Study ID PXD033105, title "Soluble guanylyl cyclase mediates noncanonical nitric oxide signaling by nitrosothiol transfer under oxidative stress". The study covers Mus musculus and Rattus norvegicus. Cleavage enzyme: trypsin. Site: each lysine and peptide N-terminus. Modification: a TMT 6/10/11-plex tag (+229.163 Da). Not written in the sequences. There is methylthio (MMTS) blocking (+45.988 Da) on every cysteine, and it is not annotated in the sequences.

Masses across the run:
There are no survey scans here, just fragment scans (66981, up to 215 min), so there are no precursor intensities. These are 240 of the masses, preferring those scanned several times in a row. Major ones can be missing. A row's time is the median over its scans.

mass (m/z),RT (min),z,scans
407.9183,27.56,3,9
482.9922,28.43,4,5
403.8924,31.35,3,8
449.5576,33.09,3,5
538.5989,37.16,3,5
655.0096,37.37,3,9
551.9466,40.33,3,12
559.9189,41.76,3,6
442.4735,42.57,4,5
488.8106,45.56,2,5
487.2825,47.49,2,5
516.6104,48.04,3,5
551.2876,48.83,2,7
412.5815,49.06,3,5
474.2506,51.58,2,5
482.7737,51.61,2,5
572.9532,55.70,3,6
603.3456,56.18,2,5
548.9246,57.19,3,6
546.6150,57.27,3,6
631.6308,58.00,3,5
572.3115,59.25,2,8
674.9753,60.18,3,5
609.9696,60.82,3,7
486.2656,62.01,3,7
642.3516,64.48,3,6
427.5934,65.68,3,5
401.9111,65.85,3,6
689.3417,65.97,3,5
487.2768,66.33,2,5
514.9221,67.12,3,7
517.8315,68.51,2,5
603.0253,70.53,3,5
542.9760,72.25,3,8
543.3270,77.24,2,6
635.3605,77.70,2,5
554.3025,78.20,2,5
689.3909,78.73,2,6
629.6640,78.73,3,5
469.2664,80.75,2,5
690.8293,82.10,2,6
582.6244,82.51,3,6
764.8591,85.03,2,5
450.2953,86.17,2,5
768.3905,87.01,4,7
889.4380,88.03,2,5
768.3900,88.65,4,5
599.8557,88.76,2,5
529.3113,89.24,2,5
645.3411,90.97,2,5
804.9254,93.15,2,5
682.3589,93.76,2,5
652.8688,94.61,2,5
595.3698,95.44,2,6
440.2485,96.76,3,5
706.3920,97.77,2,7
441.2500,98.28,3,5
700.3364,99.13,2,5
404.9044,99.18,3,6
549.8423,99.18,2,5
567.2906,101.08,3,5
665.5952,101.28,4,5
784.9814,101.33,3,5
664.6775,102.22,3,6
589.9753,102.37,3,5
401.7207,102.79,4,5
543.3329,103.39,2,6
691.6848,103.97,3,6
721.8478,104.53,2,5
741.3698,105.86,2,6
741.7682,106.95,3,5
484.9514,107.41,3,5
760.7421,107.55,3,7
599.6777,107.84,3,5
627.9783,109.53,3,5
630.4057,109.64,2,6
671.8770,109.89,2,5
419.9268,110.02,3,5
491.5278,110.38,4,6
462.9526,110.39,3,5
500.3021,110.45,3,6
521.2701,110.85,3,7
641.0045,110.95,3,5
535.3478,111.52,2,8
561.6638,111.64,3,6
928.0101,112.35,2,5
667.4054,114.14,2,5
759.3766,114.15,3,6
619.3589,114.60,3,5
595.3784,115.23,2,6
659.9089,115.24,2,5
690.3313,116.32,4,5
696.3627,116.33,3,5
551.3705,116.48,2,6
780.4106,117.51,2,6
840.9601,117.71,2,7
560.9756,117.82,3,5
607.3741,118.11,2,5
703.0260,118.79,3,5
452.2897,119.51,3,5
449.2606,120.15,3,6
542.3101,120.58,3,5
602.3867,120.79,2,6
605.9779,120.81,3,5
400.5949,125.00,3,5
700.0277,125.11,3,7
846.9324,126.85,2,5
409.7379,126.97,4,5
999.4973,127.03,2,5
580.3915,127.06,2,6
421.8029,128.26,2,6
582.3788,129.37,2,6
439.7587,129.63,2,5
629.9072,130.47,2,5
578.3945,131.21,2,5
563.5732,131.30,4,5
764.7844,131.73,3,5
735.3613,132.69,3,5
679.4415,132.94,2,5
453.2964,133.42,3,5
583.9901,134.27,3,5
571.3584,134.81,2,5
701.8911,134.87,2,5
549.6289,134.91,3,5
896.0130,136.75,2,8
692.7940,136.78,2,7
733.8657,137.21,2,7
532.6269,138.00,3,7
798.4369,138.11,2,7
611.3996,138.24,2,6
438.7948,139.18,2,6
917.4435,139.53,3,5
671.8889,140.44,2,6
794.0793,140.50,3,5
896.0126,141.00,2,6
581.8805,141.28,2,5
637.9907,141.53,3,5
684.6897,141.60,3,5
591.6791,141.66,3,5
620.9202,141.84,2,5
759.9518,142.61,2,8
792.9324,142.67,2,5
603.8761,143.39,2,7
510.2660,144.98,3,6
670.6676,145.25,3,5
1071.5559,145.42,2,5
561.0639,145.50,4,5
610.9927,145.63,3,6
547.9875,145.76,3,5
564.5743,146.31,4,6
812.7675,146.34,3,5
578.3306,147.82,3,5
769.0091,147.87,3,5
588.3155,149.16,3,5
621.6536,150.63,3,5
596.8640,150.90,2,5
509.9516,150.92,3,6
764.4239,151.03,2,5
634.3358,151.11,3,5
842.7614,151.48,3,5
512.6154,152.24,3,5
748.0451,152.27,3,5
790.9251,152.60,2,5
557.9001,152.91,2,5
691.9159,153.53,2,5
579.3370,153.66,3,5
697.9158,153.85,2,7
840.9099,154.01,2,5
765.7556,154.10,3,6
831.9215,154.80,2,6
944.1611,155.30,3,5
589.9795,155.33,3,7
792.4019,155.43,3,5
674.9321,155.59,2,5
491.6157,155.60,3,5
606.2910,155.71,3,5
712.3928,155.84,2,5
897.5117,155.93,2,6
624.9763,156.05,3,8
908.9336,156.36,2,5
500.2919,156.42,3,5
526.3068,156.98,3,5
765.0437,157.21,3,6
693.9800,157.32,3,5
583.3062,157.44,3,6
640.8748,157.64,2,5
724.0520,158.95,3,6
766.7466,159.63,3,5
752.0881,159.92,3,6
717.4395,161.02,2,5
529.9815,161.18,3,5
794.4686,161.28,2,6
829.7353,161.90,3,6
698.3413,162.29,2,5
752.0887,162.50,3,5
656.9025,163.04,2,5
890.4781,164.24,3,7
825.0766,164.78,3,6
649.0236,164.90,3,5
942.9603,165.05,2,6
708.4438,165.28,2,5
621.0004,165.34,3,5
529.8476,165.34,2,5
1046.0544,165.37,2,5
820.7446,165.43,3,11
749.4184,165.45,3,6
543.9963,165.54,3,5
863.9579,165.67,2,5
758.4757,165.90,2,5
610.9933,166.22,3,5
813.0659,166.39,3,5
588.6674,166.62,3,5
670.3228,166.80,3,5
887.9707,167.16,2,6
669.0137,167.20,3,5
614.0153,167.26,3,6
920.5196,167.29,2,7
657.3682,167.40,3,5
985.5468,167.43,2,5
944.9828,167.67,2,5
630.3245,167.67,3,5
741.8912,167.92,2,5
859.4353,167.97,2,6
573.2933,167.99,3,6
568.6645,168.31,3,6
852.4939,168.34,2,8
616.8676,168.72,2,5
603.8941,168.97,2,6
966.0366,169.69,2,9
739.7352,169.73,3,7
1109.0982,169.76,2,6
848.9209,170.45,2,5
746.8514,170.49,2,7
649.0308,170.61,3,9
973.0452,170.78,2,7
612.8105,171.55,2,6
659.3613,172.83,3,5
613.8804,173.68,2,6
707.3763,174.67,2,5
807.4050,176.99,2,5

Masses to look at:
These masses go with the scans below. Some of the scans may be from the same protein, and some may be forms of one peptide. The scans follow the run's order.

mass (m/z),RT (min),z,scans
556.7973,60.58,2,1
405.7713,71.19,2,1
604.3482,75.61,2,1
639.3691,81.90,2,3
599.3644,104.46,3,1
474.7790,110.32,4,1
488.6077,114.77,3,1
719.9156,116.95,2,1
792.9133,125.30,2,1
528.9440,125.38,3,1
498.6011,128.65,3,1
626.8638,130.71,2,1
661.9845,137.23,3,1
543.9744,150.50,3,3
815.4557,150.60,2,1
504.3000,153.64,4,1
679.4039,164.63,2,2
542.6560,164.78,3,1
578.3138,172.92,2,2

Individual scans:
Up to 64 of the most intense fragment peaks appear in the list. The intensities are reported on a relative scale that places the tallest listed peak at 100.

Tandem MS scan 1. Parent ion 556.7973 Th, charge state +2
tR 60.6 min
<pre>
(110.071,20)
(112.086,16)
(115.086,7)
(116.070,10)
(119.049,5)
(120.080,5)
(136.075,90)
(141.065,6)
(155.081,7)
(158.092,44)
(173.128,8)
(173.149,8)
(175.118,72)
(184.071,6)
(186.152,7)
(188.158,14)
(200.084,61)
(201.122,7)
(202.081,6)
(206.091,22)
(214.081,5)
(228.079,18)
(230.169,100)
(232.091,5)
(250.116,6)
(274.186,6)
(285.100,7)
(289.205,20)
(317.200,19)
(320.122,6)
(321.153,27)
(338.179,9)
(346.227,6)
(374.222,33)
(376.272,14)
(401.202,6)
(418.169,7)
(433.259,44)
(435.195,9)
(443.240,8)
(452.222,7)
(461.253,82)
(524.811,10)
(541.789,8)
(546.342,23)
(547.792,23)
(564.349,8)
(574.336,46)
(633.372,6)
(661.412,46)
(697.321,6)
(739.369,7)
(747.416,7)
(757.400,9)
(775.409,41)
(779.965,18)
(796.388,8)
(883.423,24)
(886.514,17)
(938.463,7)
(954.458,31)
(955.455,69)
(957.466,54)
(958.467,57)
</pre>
Best hit: SGSISNYR
Assignment confidence: near certain, 99%
Lower-ranked matches: none
Protein: 5'-AMP-activated protein kinase catalytic subunit alpha-1 (Prkaa1, P54645, Rattus norvegicus)
Peak identities: tag ion at 230.169, imm Y at 136.075, b3+ at 461.253, y1+ at 175.118, b4+ at 574.336, y1-NH3+ at 158.092, a3+ at 433.259, b6+ at 775.409, b2+ at 374.222, y2-NH3+ at 321.153, precursor-H2O++ at 547.792, a4+ at 546.342, a1+ at 289.205, b1+ at 317.200, imm R-NH3 at 112.086, y2+ at 338.179, b6-H2O+ at 757.400, y3-NH3+ at 435.195, internal SI-CO at 173.128, b3-H2O+ at 443.240, y7+ at 796.388, a6+ at 747.416, y6+ at 739.369, internal SI at 201.122, y3+ at 452.222, internal SN-H2O at 184.071, a2+ at 346.227, internal SN at 202.081

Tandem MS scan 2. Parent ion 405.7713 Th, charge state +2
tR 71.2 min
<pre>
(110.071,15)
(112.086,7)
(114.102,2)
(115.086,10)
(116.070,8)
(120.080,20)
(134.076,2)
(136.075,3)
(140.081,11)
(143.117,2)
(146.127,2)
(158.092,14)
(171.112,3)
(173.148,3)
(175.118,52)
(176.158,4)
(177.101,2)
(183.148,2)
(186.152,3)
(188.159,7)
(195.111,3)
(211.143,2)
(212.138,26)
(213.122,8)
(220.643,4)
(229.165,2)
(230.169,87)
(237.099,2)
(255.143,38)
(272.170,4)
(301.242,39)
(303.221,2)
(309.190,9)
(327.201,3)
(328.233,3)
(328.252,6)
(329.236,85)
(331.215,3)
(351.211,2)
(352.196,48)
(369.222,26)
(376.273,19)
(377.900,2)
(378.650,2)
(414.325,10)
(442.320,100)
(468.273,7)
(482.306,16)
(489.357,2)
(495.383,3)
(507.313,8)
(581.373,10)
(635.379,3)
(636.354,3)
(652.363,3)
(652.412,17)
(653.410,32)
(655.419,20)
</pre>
Best hit: no peptide assigned

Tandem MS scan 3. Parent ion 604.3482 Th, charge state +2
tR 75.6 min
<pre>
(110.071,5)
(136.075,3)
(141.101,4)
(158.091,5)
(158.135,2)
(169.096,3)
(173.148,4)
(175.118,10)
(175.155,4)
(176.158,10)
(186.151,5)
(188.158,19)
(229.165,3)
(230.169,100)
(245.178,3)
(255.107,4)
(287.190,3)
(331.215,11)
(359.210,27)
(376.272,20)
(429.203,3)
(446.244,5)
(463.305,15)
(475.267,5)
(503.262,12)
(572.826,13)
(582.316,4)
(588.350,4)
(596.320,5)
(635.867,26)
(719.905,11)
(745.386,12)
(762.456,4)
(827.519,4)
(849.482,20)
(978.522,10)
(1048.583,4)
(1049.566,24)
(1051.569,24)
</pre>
Best hit: ESGLESK
Assignment confidence: very likely, 95%
Lower-ranked matches: none
Protein: Cyclin-dependent kinase 12 (Cdk12, Q3MJK5, Rattus norvegicus)
Peak identities: tag ion at 230.169, b1+ at 359.210, y1+ at 376.272, y6+ at 849.482, y2+ at 463.305, b3+ at 503.262, b5+ at 745.386, a1+ at 331.215, a3+ at 475.267, b2+ at 446.244, y5+ at 762.456

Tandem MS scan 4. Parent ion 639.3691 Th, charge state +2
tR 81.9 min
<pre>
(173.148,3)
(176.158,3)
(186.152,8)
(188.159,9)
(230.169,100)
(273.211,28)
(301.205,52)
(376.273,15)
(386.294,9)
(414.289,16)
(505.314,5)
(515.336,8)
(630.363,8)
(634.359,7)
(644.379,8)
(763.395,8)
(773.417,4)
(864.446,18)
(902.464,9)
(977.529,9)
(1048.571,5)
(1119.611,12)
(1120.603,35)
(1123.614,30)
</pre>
Best hit: AITEEEK
Assignment confidence: near certain, 99%
Lower-ranked matches: none
Protein: Large ribosomal subunit protein eL13 (Rpl13, P41123, Rattus norvegicus)
Peak identities: tag ion at 230.169, b1+ at 301.205, a1+ at 273.211, y5+ at 864.446, b2+ at 414.289, y1+ at 376.273, a2+ at 386.294, y6+ at 977.529, b6+ at 902.464, precursor-H2O++ at 630.363, b3+ at 515.336, y4+ at 763.395, b4+ at 644.379, y3+ at 634.359, y2+ at 505.314, b5+ at 773.417

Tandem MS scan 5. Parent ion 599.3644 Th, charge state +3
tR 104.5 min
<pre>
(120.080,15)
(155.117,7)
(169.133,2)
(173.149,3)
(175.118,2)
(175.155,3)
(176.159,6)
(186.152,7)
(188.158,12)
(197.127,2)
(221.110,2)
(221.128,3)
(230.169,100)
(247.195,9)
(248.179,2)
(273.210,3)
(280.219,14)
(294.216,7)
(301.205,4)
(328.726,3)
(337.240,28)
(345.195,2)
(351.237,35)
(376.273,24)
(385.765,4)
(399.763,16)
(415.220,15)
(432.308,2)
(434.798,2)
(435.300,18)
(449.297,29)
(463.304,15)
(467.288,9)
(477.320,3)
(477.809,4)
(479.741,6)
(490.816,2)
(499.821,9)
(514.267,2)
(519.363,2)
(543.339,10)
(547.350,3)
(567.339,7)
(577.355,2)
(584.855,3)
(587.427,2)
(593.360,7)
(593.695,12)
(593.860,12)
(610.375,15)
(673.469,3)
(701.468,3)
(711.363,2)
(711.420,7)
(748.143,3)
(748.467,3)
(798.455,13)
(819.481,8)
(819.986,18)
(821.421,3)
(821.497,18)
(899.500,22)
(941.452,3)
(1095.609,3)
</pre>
Best hit: KNPVTSTFSK
Assignment confidence: near certain, 99%
Lower-ranked matches: none
Protein: 5'-AMP-activated protein kinase catalytic subunit alpha-1 (Prkaa1, P54645, Rattus norvegicus)
Peak identities: tag ion at 230.169, b2++ at 351.237, b4++ at 449.297, y1+ at 376.273, y6+ at 899.500, b3++ at 399.763, y2+ at 463.304, imm F at 120.080, y3+ at 610.375, y5+ at 798.455, precursor-NH3+++ at 593.695, b7++ at 593.860, b6++ at 543.339, b5++ at 499.821, b1++ at 294.216, precursor-H2O+++ at 593.360, y4+ at 711.420, b2+ at 701.468, a2+ at 673.469, y8+ at 1095.609, b7-H2O++ at 584.855, internal PV-CO at 169.133, b1+ at 587.427, b5-H2O++ at 490.816, internal PV at 197.127

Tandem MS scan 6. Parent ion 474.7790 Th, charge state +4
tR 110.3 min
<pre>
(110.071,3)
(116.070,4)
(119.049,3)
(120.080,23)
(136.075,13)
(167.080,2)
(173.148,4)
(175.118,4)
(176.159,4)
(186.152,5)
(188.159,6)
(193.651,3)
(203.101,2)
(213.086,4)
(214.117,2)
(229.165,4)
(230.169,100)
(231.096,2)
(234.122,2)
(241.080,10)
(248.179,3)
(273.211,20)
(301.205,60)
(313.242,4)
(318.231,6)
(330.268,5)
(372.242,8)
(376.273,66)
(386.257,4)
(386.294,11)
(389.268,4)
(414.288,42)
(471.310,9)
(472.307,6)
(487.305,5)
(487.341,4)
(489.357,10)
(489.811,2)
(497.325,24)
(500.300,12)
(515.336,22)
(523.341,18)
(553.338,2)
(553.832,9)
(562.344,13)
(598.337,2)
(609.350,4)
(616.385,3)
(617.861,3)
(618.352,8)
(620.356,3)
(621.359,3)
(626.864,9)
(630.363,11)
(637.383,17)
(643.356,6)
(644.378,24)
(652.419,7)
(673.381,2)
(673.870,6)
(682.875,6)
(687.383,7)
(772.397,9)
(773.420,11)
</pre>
Against scan 4, the neutral mass is about 618.36 Da heavier. The peaks in common include that scan's b1+, b2+, b3+, b4+, b5+ and y1+.
Best hit: AITEEEKNFK
Assignment confidence: near certain, 99%
Lower-ranked matches: none
Protein: Large ribosomal subunit protein eL13 (Rpl13, P41123, Rattus norvegicus)
Peak identities: tag ion at 230.169, y1+ at 376.273, b1+ at 301.205, b2+ at 414.288, b4+ at 644.378, b3-H2O+ at 497.325, imm F at 120.080, b3+ at 515.336, a1+ at 273.211, y2+ at 523.341, y3+ at 637.383, y5++ at 562.344, b5+ at 773.420, b7++ at 630.363, a2+ at 386.294, y5-NH3++ at 553.832, y6++ at 626.864, y6-NH3++ at 618.352, b8++ at 687.383, y7-NH3++ at 682.875, internal KN at 472.307, internal EK at 487.305, internal TE-H2O at 213.086, a3+ at 487.341, b7-H2O++ at 621.359, y6-H2O++ at 617.861, y3-NH3+ at 620.356, a4+ at 616.385, y5-H2O++ at 553.338, internal TE-CO at 203.101, internal TE at 231.096

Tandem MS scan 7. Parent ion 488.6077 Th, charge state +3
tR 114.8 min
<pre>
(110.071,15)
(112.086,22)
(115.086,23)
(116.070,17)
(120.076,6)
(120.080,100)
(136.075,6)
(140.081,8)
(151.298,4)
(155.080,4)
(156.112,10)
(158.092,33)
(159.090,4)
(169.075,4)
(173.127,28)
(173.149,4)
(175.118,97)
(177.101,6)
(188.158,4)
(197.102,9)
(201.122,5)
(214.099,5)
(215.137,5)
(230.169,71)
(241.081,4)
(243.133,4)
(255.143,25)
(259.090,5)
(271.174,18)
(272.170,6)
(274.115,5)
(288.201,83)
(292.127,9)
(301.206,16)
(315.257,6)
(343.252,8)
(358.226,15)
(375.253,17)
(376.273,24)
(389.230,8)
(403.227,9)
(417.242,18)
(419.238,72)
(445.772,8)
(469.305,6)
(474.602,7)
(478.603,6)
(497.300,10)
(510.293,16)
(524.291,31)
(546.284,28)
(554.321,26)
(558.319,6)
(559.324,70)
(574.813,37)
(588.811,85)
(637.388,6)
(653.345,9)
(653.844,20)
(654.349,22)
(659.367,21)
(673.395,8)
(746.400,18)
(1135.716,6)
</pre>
Best hit: AGRGFSLEELR
Assignment confidence: near certain, 99%
Lower-ranked matches: none
Protein: Large ribosomal subunit protein eL13 (Rpl13, P41123, Rattus norvegicus)
Peak identities: imm F at 120.080, y1+ at 175.118, b9++ at 588.811, y2+ at 288.201, tag ion at 230.169, y1-NH3+ at 158.092, b8++ at 524.291, internal SL-CO at 173.127, y4+ at 546.284, b4-NH3+ at 554.321, imm R-NH3 at 112.086, y5+ at 659.367, y2-NH3+ at 271.174, y6+ at 746.400, y3+ at 417.242, b1+ at 301.206, b2+ at 358.226, b3-NH3+ at 497.300, b6++ at 403.227, internal GFS at 292.127, internal EE at 259.090, internal SL at 201.122, internal LE-CO at 215.137, internal GFS-H2O at 274.115, internal EE-H2O at 241.081, internal LE at 243.133

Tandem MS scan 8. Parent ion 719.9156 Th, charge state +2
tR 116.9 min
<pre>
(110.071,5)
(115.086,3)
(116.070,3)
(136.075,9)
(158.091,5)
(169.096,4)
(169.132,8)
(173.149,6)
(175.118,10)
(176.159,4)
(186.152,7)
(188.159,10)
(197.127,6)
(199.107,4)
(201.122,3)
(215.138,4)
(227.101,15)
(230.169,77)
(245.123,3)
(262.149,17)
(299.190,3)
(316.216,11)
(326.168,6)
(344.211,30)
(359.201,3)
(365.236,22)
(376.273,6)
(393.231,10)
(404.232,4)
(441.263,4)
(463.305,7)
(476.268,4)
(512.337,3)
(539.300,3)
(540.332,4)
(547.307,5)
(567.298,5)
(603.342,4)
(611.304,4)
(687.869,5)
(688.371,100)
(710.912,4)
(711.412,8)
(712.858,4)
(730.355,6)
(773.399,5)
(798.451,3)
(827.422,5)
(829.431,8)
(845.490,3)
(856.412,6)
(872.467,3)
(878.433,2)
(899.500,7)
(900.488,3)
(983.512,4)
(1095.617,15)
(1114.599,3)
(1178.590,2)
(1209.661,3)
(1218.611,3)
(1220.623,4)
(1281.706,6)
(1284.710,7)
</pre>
Compared with scan 5, the neutral mass is about 357.25 Da lighter. The peaks in common include scan 5's y1+, y2+, y5+, y6+ and y8+. Moved by the same mass: scan 5's b2+ to 344.211 (b1+ here).
Best hit: NPVTSTFSK
Assignment confidence: near certain, 99%
Lower-ranked matches: none
Protein: 5'-AMP-activated protein kinase catalytic subunit alpha-1 (Prkaa1, P54645, Rattus norvegicus)
Peak identities: tag ion at 230.169, b1+ at 344.211, y8+ at 1095.617, a1+ at 316.216, y2+ at 463.305, y6+ at 899.500, y1+ at 376.273, b2+ at 441.263, precursor-H2O++ at 710.912, b3+ at 540.332, a3+ at 512.337, y5+ at 798.451

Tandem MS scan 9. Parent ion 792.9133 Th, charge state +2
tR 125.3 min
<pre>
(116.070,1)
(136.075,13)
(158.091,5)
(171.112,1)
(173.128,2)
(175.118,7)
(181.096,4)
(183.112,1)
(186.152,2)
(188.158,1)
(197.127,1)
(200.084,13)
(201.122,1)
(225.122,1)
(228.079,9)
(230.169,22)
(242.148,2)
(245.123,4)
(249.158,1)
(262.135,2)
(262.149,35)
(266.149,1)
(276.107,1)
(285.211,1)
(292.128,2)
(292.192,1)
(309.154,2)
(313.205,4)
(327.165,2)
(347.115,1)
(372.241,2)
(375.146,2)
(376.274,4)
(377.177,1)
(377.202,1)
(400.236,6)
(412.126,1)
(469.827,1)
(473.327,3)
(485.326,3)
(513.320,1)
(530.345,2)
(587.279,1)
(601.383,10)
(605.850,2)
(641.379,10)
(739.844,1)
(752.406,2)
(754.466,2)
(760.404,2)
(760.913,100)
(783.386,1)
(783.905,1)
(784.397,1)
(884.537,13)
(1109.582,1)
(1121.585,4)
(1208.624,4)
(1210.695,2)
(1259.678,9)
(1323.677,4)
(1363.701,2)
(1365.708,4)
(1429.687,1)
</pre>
Best hit: M[+15.9949]SLQLYQVDSR
Assignment confidence: near certain, 99%
Lower-ranked matches: none
Protein: 5'-AMP-activated protein kinase catalytic subunit alpha-1 (Prkaa1, P54645, Rattus norvegicus)
Peak identities: precursor-CH4SO++ at 760.913, y2+ at 262.149, tag ion at 230.169, imm Y at 136.075, b4-CH4SO+ at 641.379, b9-CH4SO+ at 1259.678, y1+ at 175.118, b2-CH4SO+ at 400.236, y1-NH3+ at 158.091, b9+ at 1323.677, y2-NH3+ at 245.123, y10+ at 1208.624, y9+ at 1121.585, b5-CH4SO+ at 754.466, b7+ at 1109.582, b3-CH4SO+ at 513.320, precursor-H2O++ at 783.905, precursor-NH3++ at 784.397, y5-NH3+ at 587.279, b1+ at 377.202, y3+ at 377.177

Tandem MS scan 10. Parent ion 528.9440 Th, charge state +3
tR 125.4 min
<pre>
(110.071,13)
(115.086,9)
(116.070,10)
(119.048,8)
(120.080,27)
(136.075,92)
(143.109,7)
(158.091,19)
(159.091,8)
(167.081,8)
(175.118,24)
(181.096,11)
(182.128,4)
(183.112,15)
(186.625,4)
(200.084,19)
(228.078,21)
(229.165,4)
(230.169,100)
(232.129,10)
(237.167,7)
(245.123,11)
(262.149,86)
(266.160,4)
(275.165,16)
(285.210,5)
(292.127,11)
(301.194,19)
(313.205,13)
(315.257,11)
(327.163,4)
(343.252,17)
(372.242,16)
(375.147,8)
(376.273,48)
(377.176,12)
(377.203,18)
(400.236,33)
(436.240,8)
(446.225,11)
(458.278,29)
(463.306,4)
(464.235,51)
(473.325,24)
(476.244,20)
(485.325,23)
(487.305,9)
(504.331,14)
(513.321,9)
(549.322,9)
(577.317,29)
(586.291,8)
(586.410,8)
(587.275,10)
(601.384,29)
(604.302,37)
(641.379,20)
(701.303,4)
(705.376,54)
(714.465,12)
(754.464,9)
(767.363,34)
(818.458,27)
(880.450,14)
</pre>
The same neutral mass as scan 9, at another charge and at about the same time. Shared peaks include scan 9's b1+, y1+, y2+ and y3+.
Best hit: M[+15.9949]SLQLYQVDSR
Assignment confidence: near certain, 99%
Lower-ranked matches: none
Protein: 5'-AMP-activated protein kinase catalytic subunit alpha-1 (Prkaa1, P54645, Rattus norvegicus)
Peak identities: tag ion at 230.169, imm Y at 136.075, y2+ at 262.149, b4+ at 705.376, b2+ at 464.235, y5+ at 604.302, y6+ at 767.363, b2-CH4SO+ at 400.236, b3+ at 577.317, b5+ at 818.458, y1+ at 175.118, b4-CH4SO+ at 641.379, y4+ at 476.244, y1-NH3+ at 158.091, b1+ at 377.203, y7+ at 880.450, y3+ at 377.176, internal YQ at 292.127, y2-NH3+ at 245.123, b2-H2O+ at 446.225, y5-NH3+ at 587.275, a3+ at 549.322, b3-CH4SO+ at 513.321, b5-CH4SO+ at 754.464, y5-H2O+ at 586.291, a2+ at 436.240

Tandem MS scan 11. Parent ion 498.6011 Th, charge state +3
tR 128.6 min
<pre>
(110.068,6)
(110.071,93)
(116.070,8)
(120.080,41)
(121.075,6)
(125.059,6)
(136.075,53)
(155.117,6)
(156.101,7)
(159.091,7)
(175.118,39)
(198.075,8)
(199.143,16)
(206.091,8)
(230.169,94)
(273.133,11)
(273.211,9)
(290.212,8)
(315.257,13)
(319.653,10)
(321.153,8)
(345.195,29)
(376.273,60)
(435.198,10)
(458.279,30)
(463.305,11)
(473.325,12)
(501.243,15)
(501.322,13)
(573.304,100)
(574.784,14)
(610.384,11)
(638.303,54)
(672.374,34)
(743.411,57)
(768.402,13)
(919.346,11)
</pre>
Best hit: LDDVAIHYYR
Assignment confidence: near certain, 99%
Lower-ranked matches: none
Protein: FERM domain-containing protein 6 (Frmd6, Q8VII0, Rattus norvegicus)
Peak identities: b3+ at 573.304, tag ion at 230.169, imm H at 110.071, b5+ at 743.411, y4+ at 638.303, imm Y at 136.075, y1+ at 175.118, b4+ at 672.374, b2+ at 458.279, y3+ at 501.243, a1+ at 315.257, y4++ at 319.653, y2-NH3+ at 321.153

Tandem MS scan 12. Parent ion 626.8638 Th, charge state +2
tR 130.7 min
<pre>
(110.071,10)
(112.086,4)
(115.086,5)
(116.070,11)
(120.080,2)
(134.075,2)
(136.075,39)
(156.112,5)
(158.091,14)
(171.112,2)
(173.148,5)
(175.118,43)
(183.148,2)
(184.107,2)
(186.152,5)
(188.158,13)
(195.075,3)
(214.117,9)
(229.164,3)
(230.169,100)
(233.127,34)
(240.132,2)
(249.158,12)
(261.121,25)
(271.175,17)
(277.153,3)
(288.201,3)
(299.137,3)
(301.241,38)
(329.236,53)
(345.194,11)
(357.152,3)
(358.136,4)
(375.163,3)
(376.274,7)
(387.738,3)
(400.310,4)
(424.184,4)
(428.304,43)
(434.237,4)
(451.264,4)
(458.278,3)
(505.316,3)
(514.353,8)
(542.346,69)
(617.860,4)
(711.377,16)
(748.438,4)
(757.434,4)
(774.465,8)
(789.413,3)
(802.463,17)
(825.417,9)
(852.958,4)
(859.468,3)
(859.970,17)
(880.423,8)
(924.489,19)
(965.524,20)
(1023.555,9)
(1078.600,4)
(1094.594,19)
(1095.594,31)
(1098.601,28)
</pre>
Best hit: VVNPYYLR
Assignment confidence: near certain, 99%
Lower-ranked matches: none
Protein: 5'-AMP-activated protein kinase catalytic subunit alpha-1 (Prkaa1, P54645, Rattus norvegicus)
Peak identities: tag ion at 230.169, b3+ at 542.346, b1+ at 329.236, b2+ at 428.304, y1+ at 175.118, imm Y at 136.075, a1+ at 301.241, internal PY-CO at 233.127, internal PY at 261.121, b6+ at 965.524, y7+ at 924.489, y2-NH3+ at 271.175, b5+ at 802.463, y5+ at 711.377, y1-NH3+ at 158.091, internal YL-CO at 249.158, internal VN at 214.117, y6+ at 825.417, a3+ at 514.353, a5+ at 774.465, internal PYY at 424.184, y3+ at 451.264, b7+ at 1078.600, y3-NH3+ at 434.237, imm R-NH3 at 112.086, a2+ at 400.310, precursor-H2O++ at 617.860, y2+ at 288.201, internal YL at 277.153, internal NPY at 375.163

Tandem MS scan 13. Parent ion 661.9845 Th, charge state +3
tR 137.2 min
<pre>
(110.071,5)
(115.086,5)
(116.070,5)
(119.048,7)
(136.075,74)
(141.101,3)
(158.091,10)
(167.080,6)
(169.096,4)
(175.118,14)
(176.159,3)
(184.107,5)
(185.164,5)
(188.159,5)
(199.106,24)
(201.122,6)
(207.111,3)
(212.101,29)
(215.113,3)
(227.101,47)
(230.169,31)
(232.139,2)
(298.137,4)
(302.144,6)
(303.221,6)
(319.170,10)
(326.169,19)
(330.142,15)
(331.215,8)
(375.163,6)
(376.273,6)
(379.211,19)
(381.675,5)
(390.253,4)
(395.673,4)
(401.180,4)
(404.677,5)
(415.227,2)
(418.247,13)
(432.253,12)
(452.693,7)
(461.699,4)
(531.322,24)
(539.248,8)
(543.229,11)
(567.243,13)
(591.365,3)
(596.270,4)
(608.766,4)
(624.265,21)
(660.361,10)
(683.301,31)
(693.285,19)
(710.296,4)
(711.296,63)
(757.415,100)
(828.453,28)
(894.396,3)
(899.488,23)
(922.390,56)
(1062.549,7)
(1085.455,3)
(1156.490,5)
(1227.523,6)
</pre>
Best hit: TSCGSPNYAAPEVISGR
Assignment confidence: near certain, 99%
Lower-ranked matches: none
Protein: 5'-AMP-activated protein kinase catalytic subunit alpha-1 (Prkaa1, P54645, Rattus norvegicus) (or a close relative)
Peak identities: y7+ at 757.415, imm Y at 136.075, b5+ at 711.296, b7+ at 922.390, internal PE at 227.101, tag ion at 230.169, a5+ at 683.301, internal PN at 212.101, y8+ at 828.453, y5+ at 531.322, internal PE-CO at 199.106, y9+ at 899.488, b4+ at 624.265, y7++ at 379.211, internal PEV at 326.169, b5-H2O+ at 693.285, y1+ at 175.118, b3+ at 567.243, b2+ at 418.247, y4+ at 432.253, y1-NH3+ at 158.091, y3+ at 319.170, y6+ at 660.361, b1+ at 331.215, a3+ at 539.248, y10+ at 1062.549, a1+ at 303.221, b10+ at 1227.523, y3-NH3+ at 302.144, internal PNY at 375.163, internal IS at 201.122, internal PN-CO at 184.107, b9+ at 1156.490, a4+ at 596.270, internal AP at 169.096, a2+ at 390.253, internal APE at 298.137, y2-NH3+ at 215.113, internal AP-CO at 141.101, a7+ at 894.396, b8+ at 1085.455, y2+ at 232.139, y4-NH3+ at 415.227

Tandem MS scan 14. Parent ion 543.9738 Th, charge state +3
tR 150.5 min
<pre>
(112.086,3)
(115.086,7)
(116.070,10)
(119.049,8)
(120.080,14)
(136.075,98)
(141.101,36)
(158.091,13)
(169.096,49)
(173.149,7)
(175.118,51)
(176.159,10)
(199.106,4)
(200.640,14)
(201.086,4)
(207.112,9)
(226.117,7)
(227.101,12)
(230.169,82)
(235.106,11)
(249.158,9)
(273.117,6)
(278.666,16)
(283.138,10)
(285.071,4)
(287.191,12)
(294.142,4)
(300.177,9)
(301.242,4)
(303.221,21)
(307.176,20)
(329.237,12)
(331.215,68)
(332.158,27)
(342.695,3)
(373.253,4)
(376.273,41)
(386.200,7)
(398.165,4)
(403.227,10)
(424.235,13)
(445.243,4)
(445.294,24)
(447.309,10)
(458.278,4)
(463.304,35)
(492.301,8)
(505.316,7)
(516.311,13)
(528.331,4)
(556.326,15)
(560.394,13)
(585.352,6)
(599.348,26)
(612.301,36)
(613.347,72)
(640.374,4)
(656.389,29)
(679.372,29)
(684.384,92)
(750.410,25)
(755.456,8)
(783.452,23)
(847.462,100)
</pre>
Best hit: TPQGAVPAYLLDR
Assignment confidence: near certain, 99%
Lower-ranked matches: none
Protein: Ribosome biogenesis protein NSA2 homolog (Nsa2, Q9QYU7, Rattus norvegicus)
Peak identities: y7+ at 847.462, imm Y at 136.075, b5+ at 684.384, tag ion at 230.169, b4+ at 613.347, b1+ at 331.215, y1+ at 175.118, internal PA at 169.096, internal PA-CO at 141.101, a5+ at 656.389, y5+ at 679.372, internal PAY at 332.158, y6+ at 750.410, b6+ at 783.452, a1+ at 303.221, b3+ at 556.326, y7++ at 424.235, y1-NH3+ at 158.091, y4+ at 516.311, internal AY at 235.106, y3+ at 403.227, internal PQG at 283.138, internal AY-CO at 207.112, a6+ at 755.456, internal PQ at 226.117, y3-NH3+ at 386.200, y2-NH3+ at 273.117, a4+ at 585.352, a3+ at 528.331, internal PAYL at 445.243, imm R-NH3 at 112.086

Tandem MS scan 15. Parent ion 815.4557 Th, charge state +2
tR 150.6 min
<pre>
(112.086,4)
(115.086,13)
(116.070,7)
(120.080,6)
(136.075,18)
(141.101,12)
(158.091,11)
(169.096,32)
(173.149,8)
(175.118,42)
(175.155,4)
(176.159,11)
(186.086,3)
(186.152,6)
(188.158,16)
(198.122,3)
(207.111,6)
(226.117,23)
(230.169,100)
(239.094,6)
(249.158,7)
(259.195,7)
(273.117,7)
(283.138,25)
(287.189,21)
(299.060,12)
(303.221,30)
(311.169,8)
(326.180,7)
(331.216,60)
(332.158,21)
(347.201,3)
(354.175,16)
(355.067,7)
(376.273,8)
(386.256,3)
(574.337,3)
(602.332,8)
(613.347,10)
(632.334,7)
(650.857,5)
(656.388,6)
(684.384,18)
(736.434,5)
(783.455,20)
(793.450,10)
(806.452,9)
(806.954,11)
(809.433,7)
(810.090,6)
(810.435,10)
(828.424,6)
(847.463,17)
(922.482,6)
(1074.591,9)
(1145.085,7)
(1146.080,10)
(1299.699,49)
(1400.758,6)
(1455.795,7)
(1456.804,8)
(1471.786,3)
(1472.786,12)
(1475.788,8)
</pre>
The same neutral mass as scan 14, in a different charge state and at about the same time. Recurring here: that scan's b1+, b4+, b5+, b6+, y1+ and y7+.
Best hit: TPQGAVPAYLLDR
Assignment confidence: near certain, 99%
Lower-ranked matches: none
Protein: Ribosome biogenesis protein NSA2 homolog (Nsa2, Q9QYU7, Rattus norvegicus)
Peak identities: tag ion at 230.169, b1+ at 331.216, y12+ at 1299.699, y1+ at 175.118, a1+ at 303.221, internal PQG at 283.138, internal PAY at 332.158, b6+ at 783.455, imm Y at 136.075, b5+ at 684.384, y7+ at 847.463, internal PQGA at 354.175, y1-NH3+ at 158.091, precursor-H2O++ isotope at 806.954, b4+ at 613.347, precursor-H2O++ at 806.452, y10+ at 1074.591, b12+ isotope at 1456.804, b12+ at 1455.795, y2-NH3+ at 273.117, a5+ at 656.388, imm R-NH3 at 112.086

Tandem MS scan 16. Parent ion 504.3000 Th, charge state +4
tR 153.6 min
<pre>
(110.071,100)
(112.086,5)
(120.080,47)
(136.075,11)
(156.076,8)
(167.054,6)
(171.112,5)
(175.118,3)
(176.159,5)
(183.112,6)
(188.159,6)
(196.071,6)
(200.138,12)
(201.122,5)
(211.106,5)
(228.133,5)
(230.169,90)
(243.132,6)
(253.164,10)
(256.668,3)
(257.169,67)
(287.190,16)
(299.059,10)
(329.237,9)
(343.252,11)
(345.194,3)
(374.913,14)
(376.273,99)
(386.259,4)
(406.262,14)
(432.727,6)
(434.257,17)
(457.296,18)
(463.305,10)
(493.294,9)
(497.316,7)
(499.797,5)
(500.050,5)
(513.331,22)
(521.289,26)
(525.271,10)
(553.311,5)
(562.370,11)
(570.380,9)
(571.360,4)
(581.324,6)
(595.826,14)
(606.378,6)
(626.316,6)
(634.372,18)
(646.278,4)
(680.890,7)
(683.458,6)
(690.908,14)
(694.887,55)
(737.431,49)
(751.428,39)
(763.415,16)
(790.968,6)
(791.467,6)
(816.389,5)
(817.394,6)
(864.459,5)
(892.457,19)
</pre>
Best hit: GFSLEELRVAGIHK
Assignment confidence: near certain, 99%
Lower-ranked matches: none
Protein: Large ribosomal subunit protein eL13 (Rpl13, P41123, Rattus norvegicus)
Peak identities: imm H at 110.071, y1+ at 376.273, tag ion at 230.169, y2++ at 257.169, b11++ at 694.887, imm F at 120.080, b12++ at 751.428, b3+ at 521.289, y2+ at 513.331, b6+ at 892.457, b4+ at 634.372, b2+ at 434.257, b1+ at 287.190, b5+ at 763.415, y8+++ at 374.913, a2+ at 406.262, y10++ at 690.908, a3+ at 493.294, a4+ at 606.378, b8++ at 581.324, y12++ isotope at 791.467, internal LE at 243.132, internal SL-H2O at 183.112, y12++ at 790.968, a6+ at 864.459, internal SL at 201.122, internal VAG at 228.133, precursor-H2O++++ at 499.797, precursor-H2O++++ isotope at 500.050, imm R-NH3 at 112.086, internal VA at 171.112

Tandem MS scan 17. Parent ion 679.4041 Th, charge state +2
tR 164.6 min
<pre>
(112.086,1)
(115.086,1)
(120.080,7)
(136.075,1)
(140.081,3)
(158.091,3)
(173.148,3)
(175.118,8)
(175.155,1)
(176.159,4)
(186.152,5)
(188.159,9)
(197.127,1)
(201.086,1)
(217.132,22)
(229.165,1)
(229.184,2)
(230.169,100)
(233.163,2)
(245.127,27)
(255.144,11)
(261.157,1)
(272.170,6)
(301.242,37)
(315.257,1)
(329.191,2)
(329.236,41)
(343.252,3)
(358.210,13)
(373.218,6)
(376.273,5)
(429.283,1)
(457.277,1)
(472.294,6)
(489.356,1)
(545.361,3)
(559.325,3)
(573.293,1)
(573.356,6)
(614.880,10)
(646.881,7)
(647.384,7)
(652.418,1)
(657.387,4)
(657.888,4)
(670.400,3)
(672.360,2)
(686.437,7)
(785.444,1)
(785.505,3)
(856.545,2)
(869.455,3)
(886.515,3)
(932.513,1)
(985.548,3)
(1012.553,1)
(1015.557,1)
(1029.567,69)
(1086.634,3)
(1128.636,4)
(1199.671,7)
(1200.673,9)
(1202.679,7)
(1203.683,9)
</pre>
Best hit: VPFLVAETPR
Assignment confidence: near certain, 99%
Lower-ranked matches: none
Protein: 5'-AMP-activated protein kinase catalytic subunit alpha-1 (Prkaa1, P54645, Rattus norvegicus)
Peak identities: tag ion at 230.169, y9+ at 1029.567, b1+ at 329.236, a1+ at 301.242, internal PF at 245.127, internal PF-CO at 217.132, internal PFL at 358.210, y2-NH3+ at 255.144, y1+ at 175.118, imm F at 120.080, b4+ at 686.437, b3+ at 573.356, y3+ at 373.218, y2+ at 272.170, y1-NH3+ at 158.091, precursor-H2O++ at 670.400, b5+ at 785.505, b8+ at 1086.634, a3+ at 545.361, internal FL-CO at 233.163, y6+ at 672.360, b6+ at 856.545, y7+ at 785.444, internal PFLV at 457.277, y5+ at 573.293, internal AE at 201.086, y8+ at 932.513, imm R-NH3 at 112.086, internal FL at 261.157

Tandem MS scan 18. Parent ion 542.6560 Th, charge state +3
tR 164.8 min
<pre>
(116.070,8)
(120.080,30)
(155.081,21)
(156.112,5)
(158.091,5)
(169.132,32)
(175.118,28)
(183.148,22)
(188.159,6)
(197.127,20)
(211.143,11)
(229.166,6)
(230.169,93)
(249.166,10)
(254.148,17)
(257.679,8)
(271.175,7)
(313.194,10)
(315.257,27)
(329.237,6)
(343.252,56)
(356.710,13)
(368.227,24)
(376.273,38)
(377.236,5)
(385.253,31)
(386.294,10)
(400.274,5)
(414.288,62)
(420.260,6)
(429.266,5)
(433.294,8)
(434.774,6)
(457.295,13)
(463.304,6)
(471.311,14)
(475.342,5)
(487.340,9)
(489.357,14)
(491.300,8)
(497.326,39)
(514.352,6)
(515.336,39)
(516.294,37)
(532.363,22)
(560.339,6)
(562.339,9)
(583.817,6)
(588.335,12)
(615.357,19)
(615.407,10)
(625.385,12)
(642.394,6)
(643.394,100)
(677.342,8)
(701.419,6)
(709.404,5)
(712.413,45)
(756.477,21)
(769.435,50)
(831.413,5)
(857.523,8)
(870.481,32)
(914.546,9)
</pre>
Best hit: LATQLTGPVMPIR
Assignment confidence: near certain, 99%
Lower-ranked matches: none
Protein: Large ribosomal subunit protein eL13 (Rpl13, P41123, Rattus norvegicus)
Peak identities: b4+ at 643.394, tag ion at 230.169, b2+ at 414.288, b1+ at 343.252, y7+ at 769.435, y6+ at 712.413, b3-H2O+ at 497.326, b3+ at 515.336, y4+ at 516.294, y8+ at 870.481, internal PV-CO at 169.132, y3+ at 385.253, y1+ at 175.118, a1+ at 315.257, y3-NH3+ at 368.227, internal PI-CO at 183.148, internal GP at 155.081, b5+ at 756.477, internal PV at 197.127, y5+ at 615.357, internal GPV at 254.148, y6++ at 356.710, b4-H2O+ at 625.385, internal PI at 211.143, a2+ at 386.294, a3+ at 487.340, b7+ at 914.546, b6+ at 857.523, y2-NH3+ at 271.175, y1-NH3+ at 158.091

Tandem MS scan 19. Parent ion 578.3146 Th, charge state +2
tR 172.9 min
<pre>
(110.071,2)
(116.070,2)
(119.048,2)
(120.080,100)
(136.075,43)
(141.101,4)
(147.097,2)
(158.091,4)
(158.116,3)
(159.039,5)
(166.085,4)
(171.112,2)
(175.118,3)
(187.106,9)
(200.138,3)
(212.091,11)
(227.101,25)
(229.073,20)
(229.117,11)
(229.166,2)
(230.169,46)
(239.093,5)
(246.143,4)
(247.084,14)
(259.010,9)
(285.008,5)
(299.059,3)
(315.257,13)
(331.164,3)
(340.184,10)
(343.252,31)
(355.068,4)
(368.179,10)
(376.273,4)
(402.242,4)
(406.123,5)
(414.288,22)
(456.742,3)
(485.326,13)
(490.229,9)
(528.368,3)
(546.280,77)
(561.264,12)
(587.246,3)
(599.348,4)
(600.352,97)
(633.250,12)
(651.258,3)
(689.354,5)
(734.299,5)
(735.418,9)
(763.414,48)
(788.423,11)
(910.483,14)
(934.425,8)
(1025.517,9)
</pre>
Best hit: LAADYFNL
Assignment confidence: near certain, 99%
Lower-ranked matches: none
Protein: Leucine-rich repeat-containing protein 14 (Lrrc14, Q569B5, Rattus norvegicus)
Peak identities: imm F at 120.080, b4+ at 600.352, b5+ at 763.414, tag ion at 230.169, imm Y at 136.075, b1+ at 343.252, b2+ at 414.288, b6+ at 910.483, b3+ at 485.326, a1+ at 315.257, y2-NH3+ at 229.117, a5+ at 735.418, y2+ at 246.143

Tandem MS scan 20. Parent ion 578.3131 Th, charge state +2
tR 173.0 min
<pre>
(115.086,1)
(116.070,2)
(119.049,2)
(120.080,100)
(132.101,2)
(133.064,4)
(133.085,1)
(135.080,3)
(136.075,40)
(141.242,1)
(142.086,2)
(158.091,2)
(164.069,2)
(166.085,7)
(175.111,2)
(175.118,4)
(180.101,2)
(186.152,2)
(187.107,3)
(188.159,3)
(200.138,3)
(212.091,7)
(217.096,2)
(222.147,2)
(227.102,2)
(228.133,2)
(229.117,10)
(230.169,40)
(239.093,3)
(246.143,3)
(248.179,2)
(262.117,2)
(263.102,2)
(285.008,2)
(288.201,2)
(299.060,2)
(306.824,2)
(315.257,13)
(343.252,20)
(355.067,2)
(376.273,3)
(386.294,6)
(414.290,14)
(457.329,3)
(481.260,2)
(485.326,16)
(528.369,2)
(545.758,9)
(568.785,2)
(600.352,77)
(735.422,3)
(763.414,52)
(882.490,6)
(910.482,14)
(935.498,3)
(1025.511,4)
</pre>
Same precursor as scan 19 and at about the same time. Recurring here: that scan's b1+, b2+, b3+, b4+, b5+, b6+ and y2+.
Best hit: LAADYFNL
Assignment confidence: near certain, 99%
Lower-ranked matches: none
Protein: Leucine-rich repeat-containing protein 14 (Lrrc14, Q569B5, Rattus norvegicus)
Peak identities: imm F at 120.080, b4+ at 600.352, b5+ at 763.414, tag ion at 230.169, imm Y at 136.075, b1+ at 343.252, b3+ at 485.326, b2+ at 414.290, b6+ at 910.482, a1+ at 315.257, y2-NH3+ at 229.117, a6+ at 882.490, a2+ at 386.294, a5+ at 735.422, y2+ at 246.143, a3+ at 457.329, y2-H2O+ at 228.133, internal FN at 262.117, y1+ at 132.101

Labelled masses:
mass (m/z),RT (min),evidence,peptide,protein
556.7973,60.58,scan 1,SGSISNYR,Prkaa1
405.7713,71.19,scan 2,no label,-
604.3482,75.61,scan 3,ESGLESK,Cdk12
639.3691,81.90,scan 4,AITEEEK,Rpl13
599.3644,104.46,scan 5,KNPVTSTFSK,Prkaa1
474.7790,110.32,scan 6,AITEEEKNFK,Rpl13
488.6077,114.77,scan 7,AGRGFSLEELR,Rpl13
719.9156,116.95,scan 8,NPVTSTFSK,Prkaa1
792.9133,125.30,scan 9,M[+15.9949]SLQLYQVDSR,Prkaa1
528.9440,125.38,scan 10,M[+15.9949]SLQLYQVDSR,Prkaa1
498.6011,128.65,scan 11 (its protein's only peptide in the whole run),LDDVAIHYYR,Frmd6 (rests on one peptide)
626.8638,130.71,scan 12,VVNPYYLR,Prkaa1
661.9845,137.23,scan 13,TSCGSPNYAAPEVISGR,Prkaa1 (or a close relative)
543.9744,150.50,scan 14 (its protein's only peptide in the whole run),TPQGAVPAYLLDR,Nsa2 (rests on one peptide)
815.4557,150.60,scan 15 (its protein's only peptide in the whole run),TPQGAVPAYLLDR,Nsa2 (rests on one peptide)
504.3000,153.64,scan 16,GFSLEELRVAGIHK,Rpl13
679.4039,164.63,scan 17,VPFLVAETPR,Prkaa1
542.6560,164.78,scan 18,LATQLTGPVMPIR,Rpl13
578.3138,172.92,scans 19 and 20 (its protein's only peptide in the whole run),LAADYFNL,Lrrc14 (rests on one peptide)

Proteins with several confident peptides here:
- Scans 1, 5, 8, 9, 10, 12, 13 and 17: 7 peptides of 5'-AMP-activated protein kinase catalytic subunit alpha-1 (Prkaa1, P54645, Rattus norvegicus). These scans cover residues 183-199, 375-384, 437-444, 448-468 and 494-501 of its 559 residues. 1 of the peptides could also come from a close relative.
- Scans 4, 6, 7, 16 and 18: 5 peptides of Large ribosomal subunit protein eL13 (Rpl13, P41123, Rattus norvegicus). These scans cover residues 72-88, 146-158 and 168-177 of its 211 residues.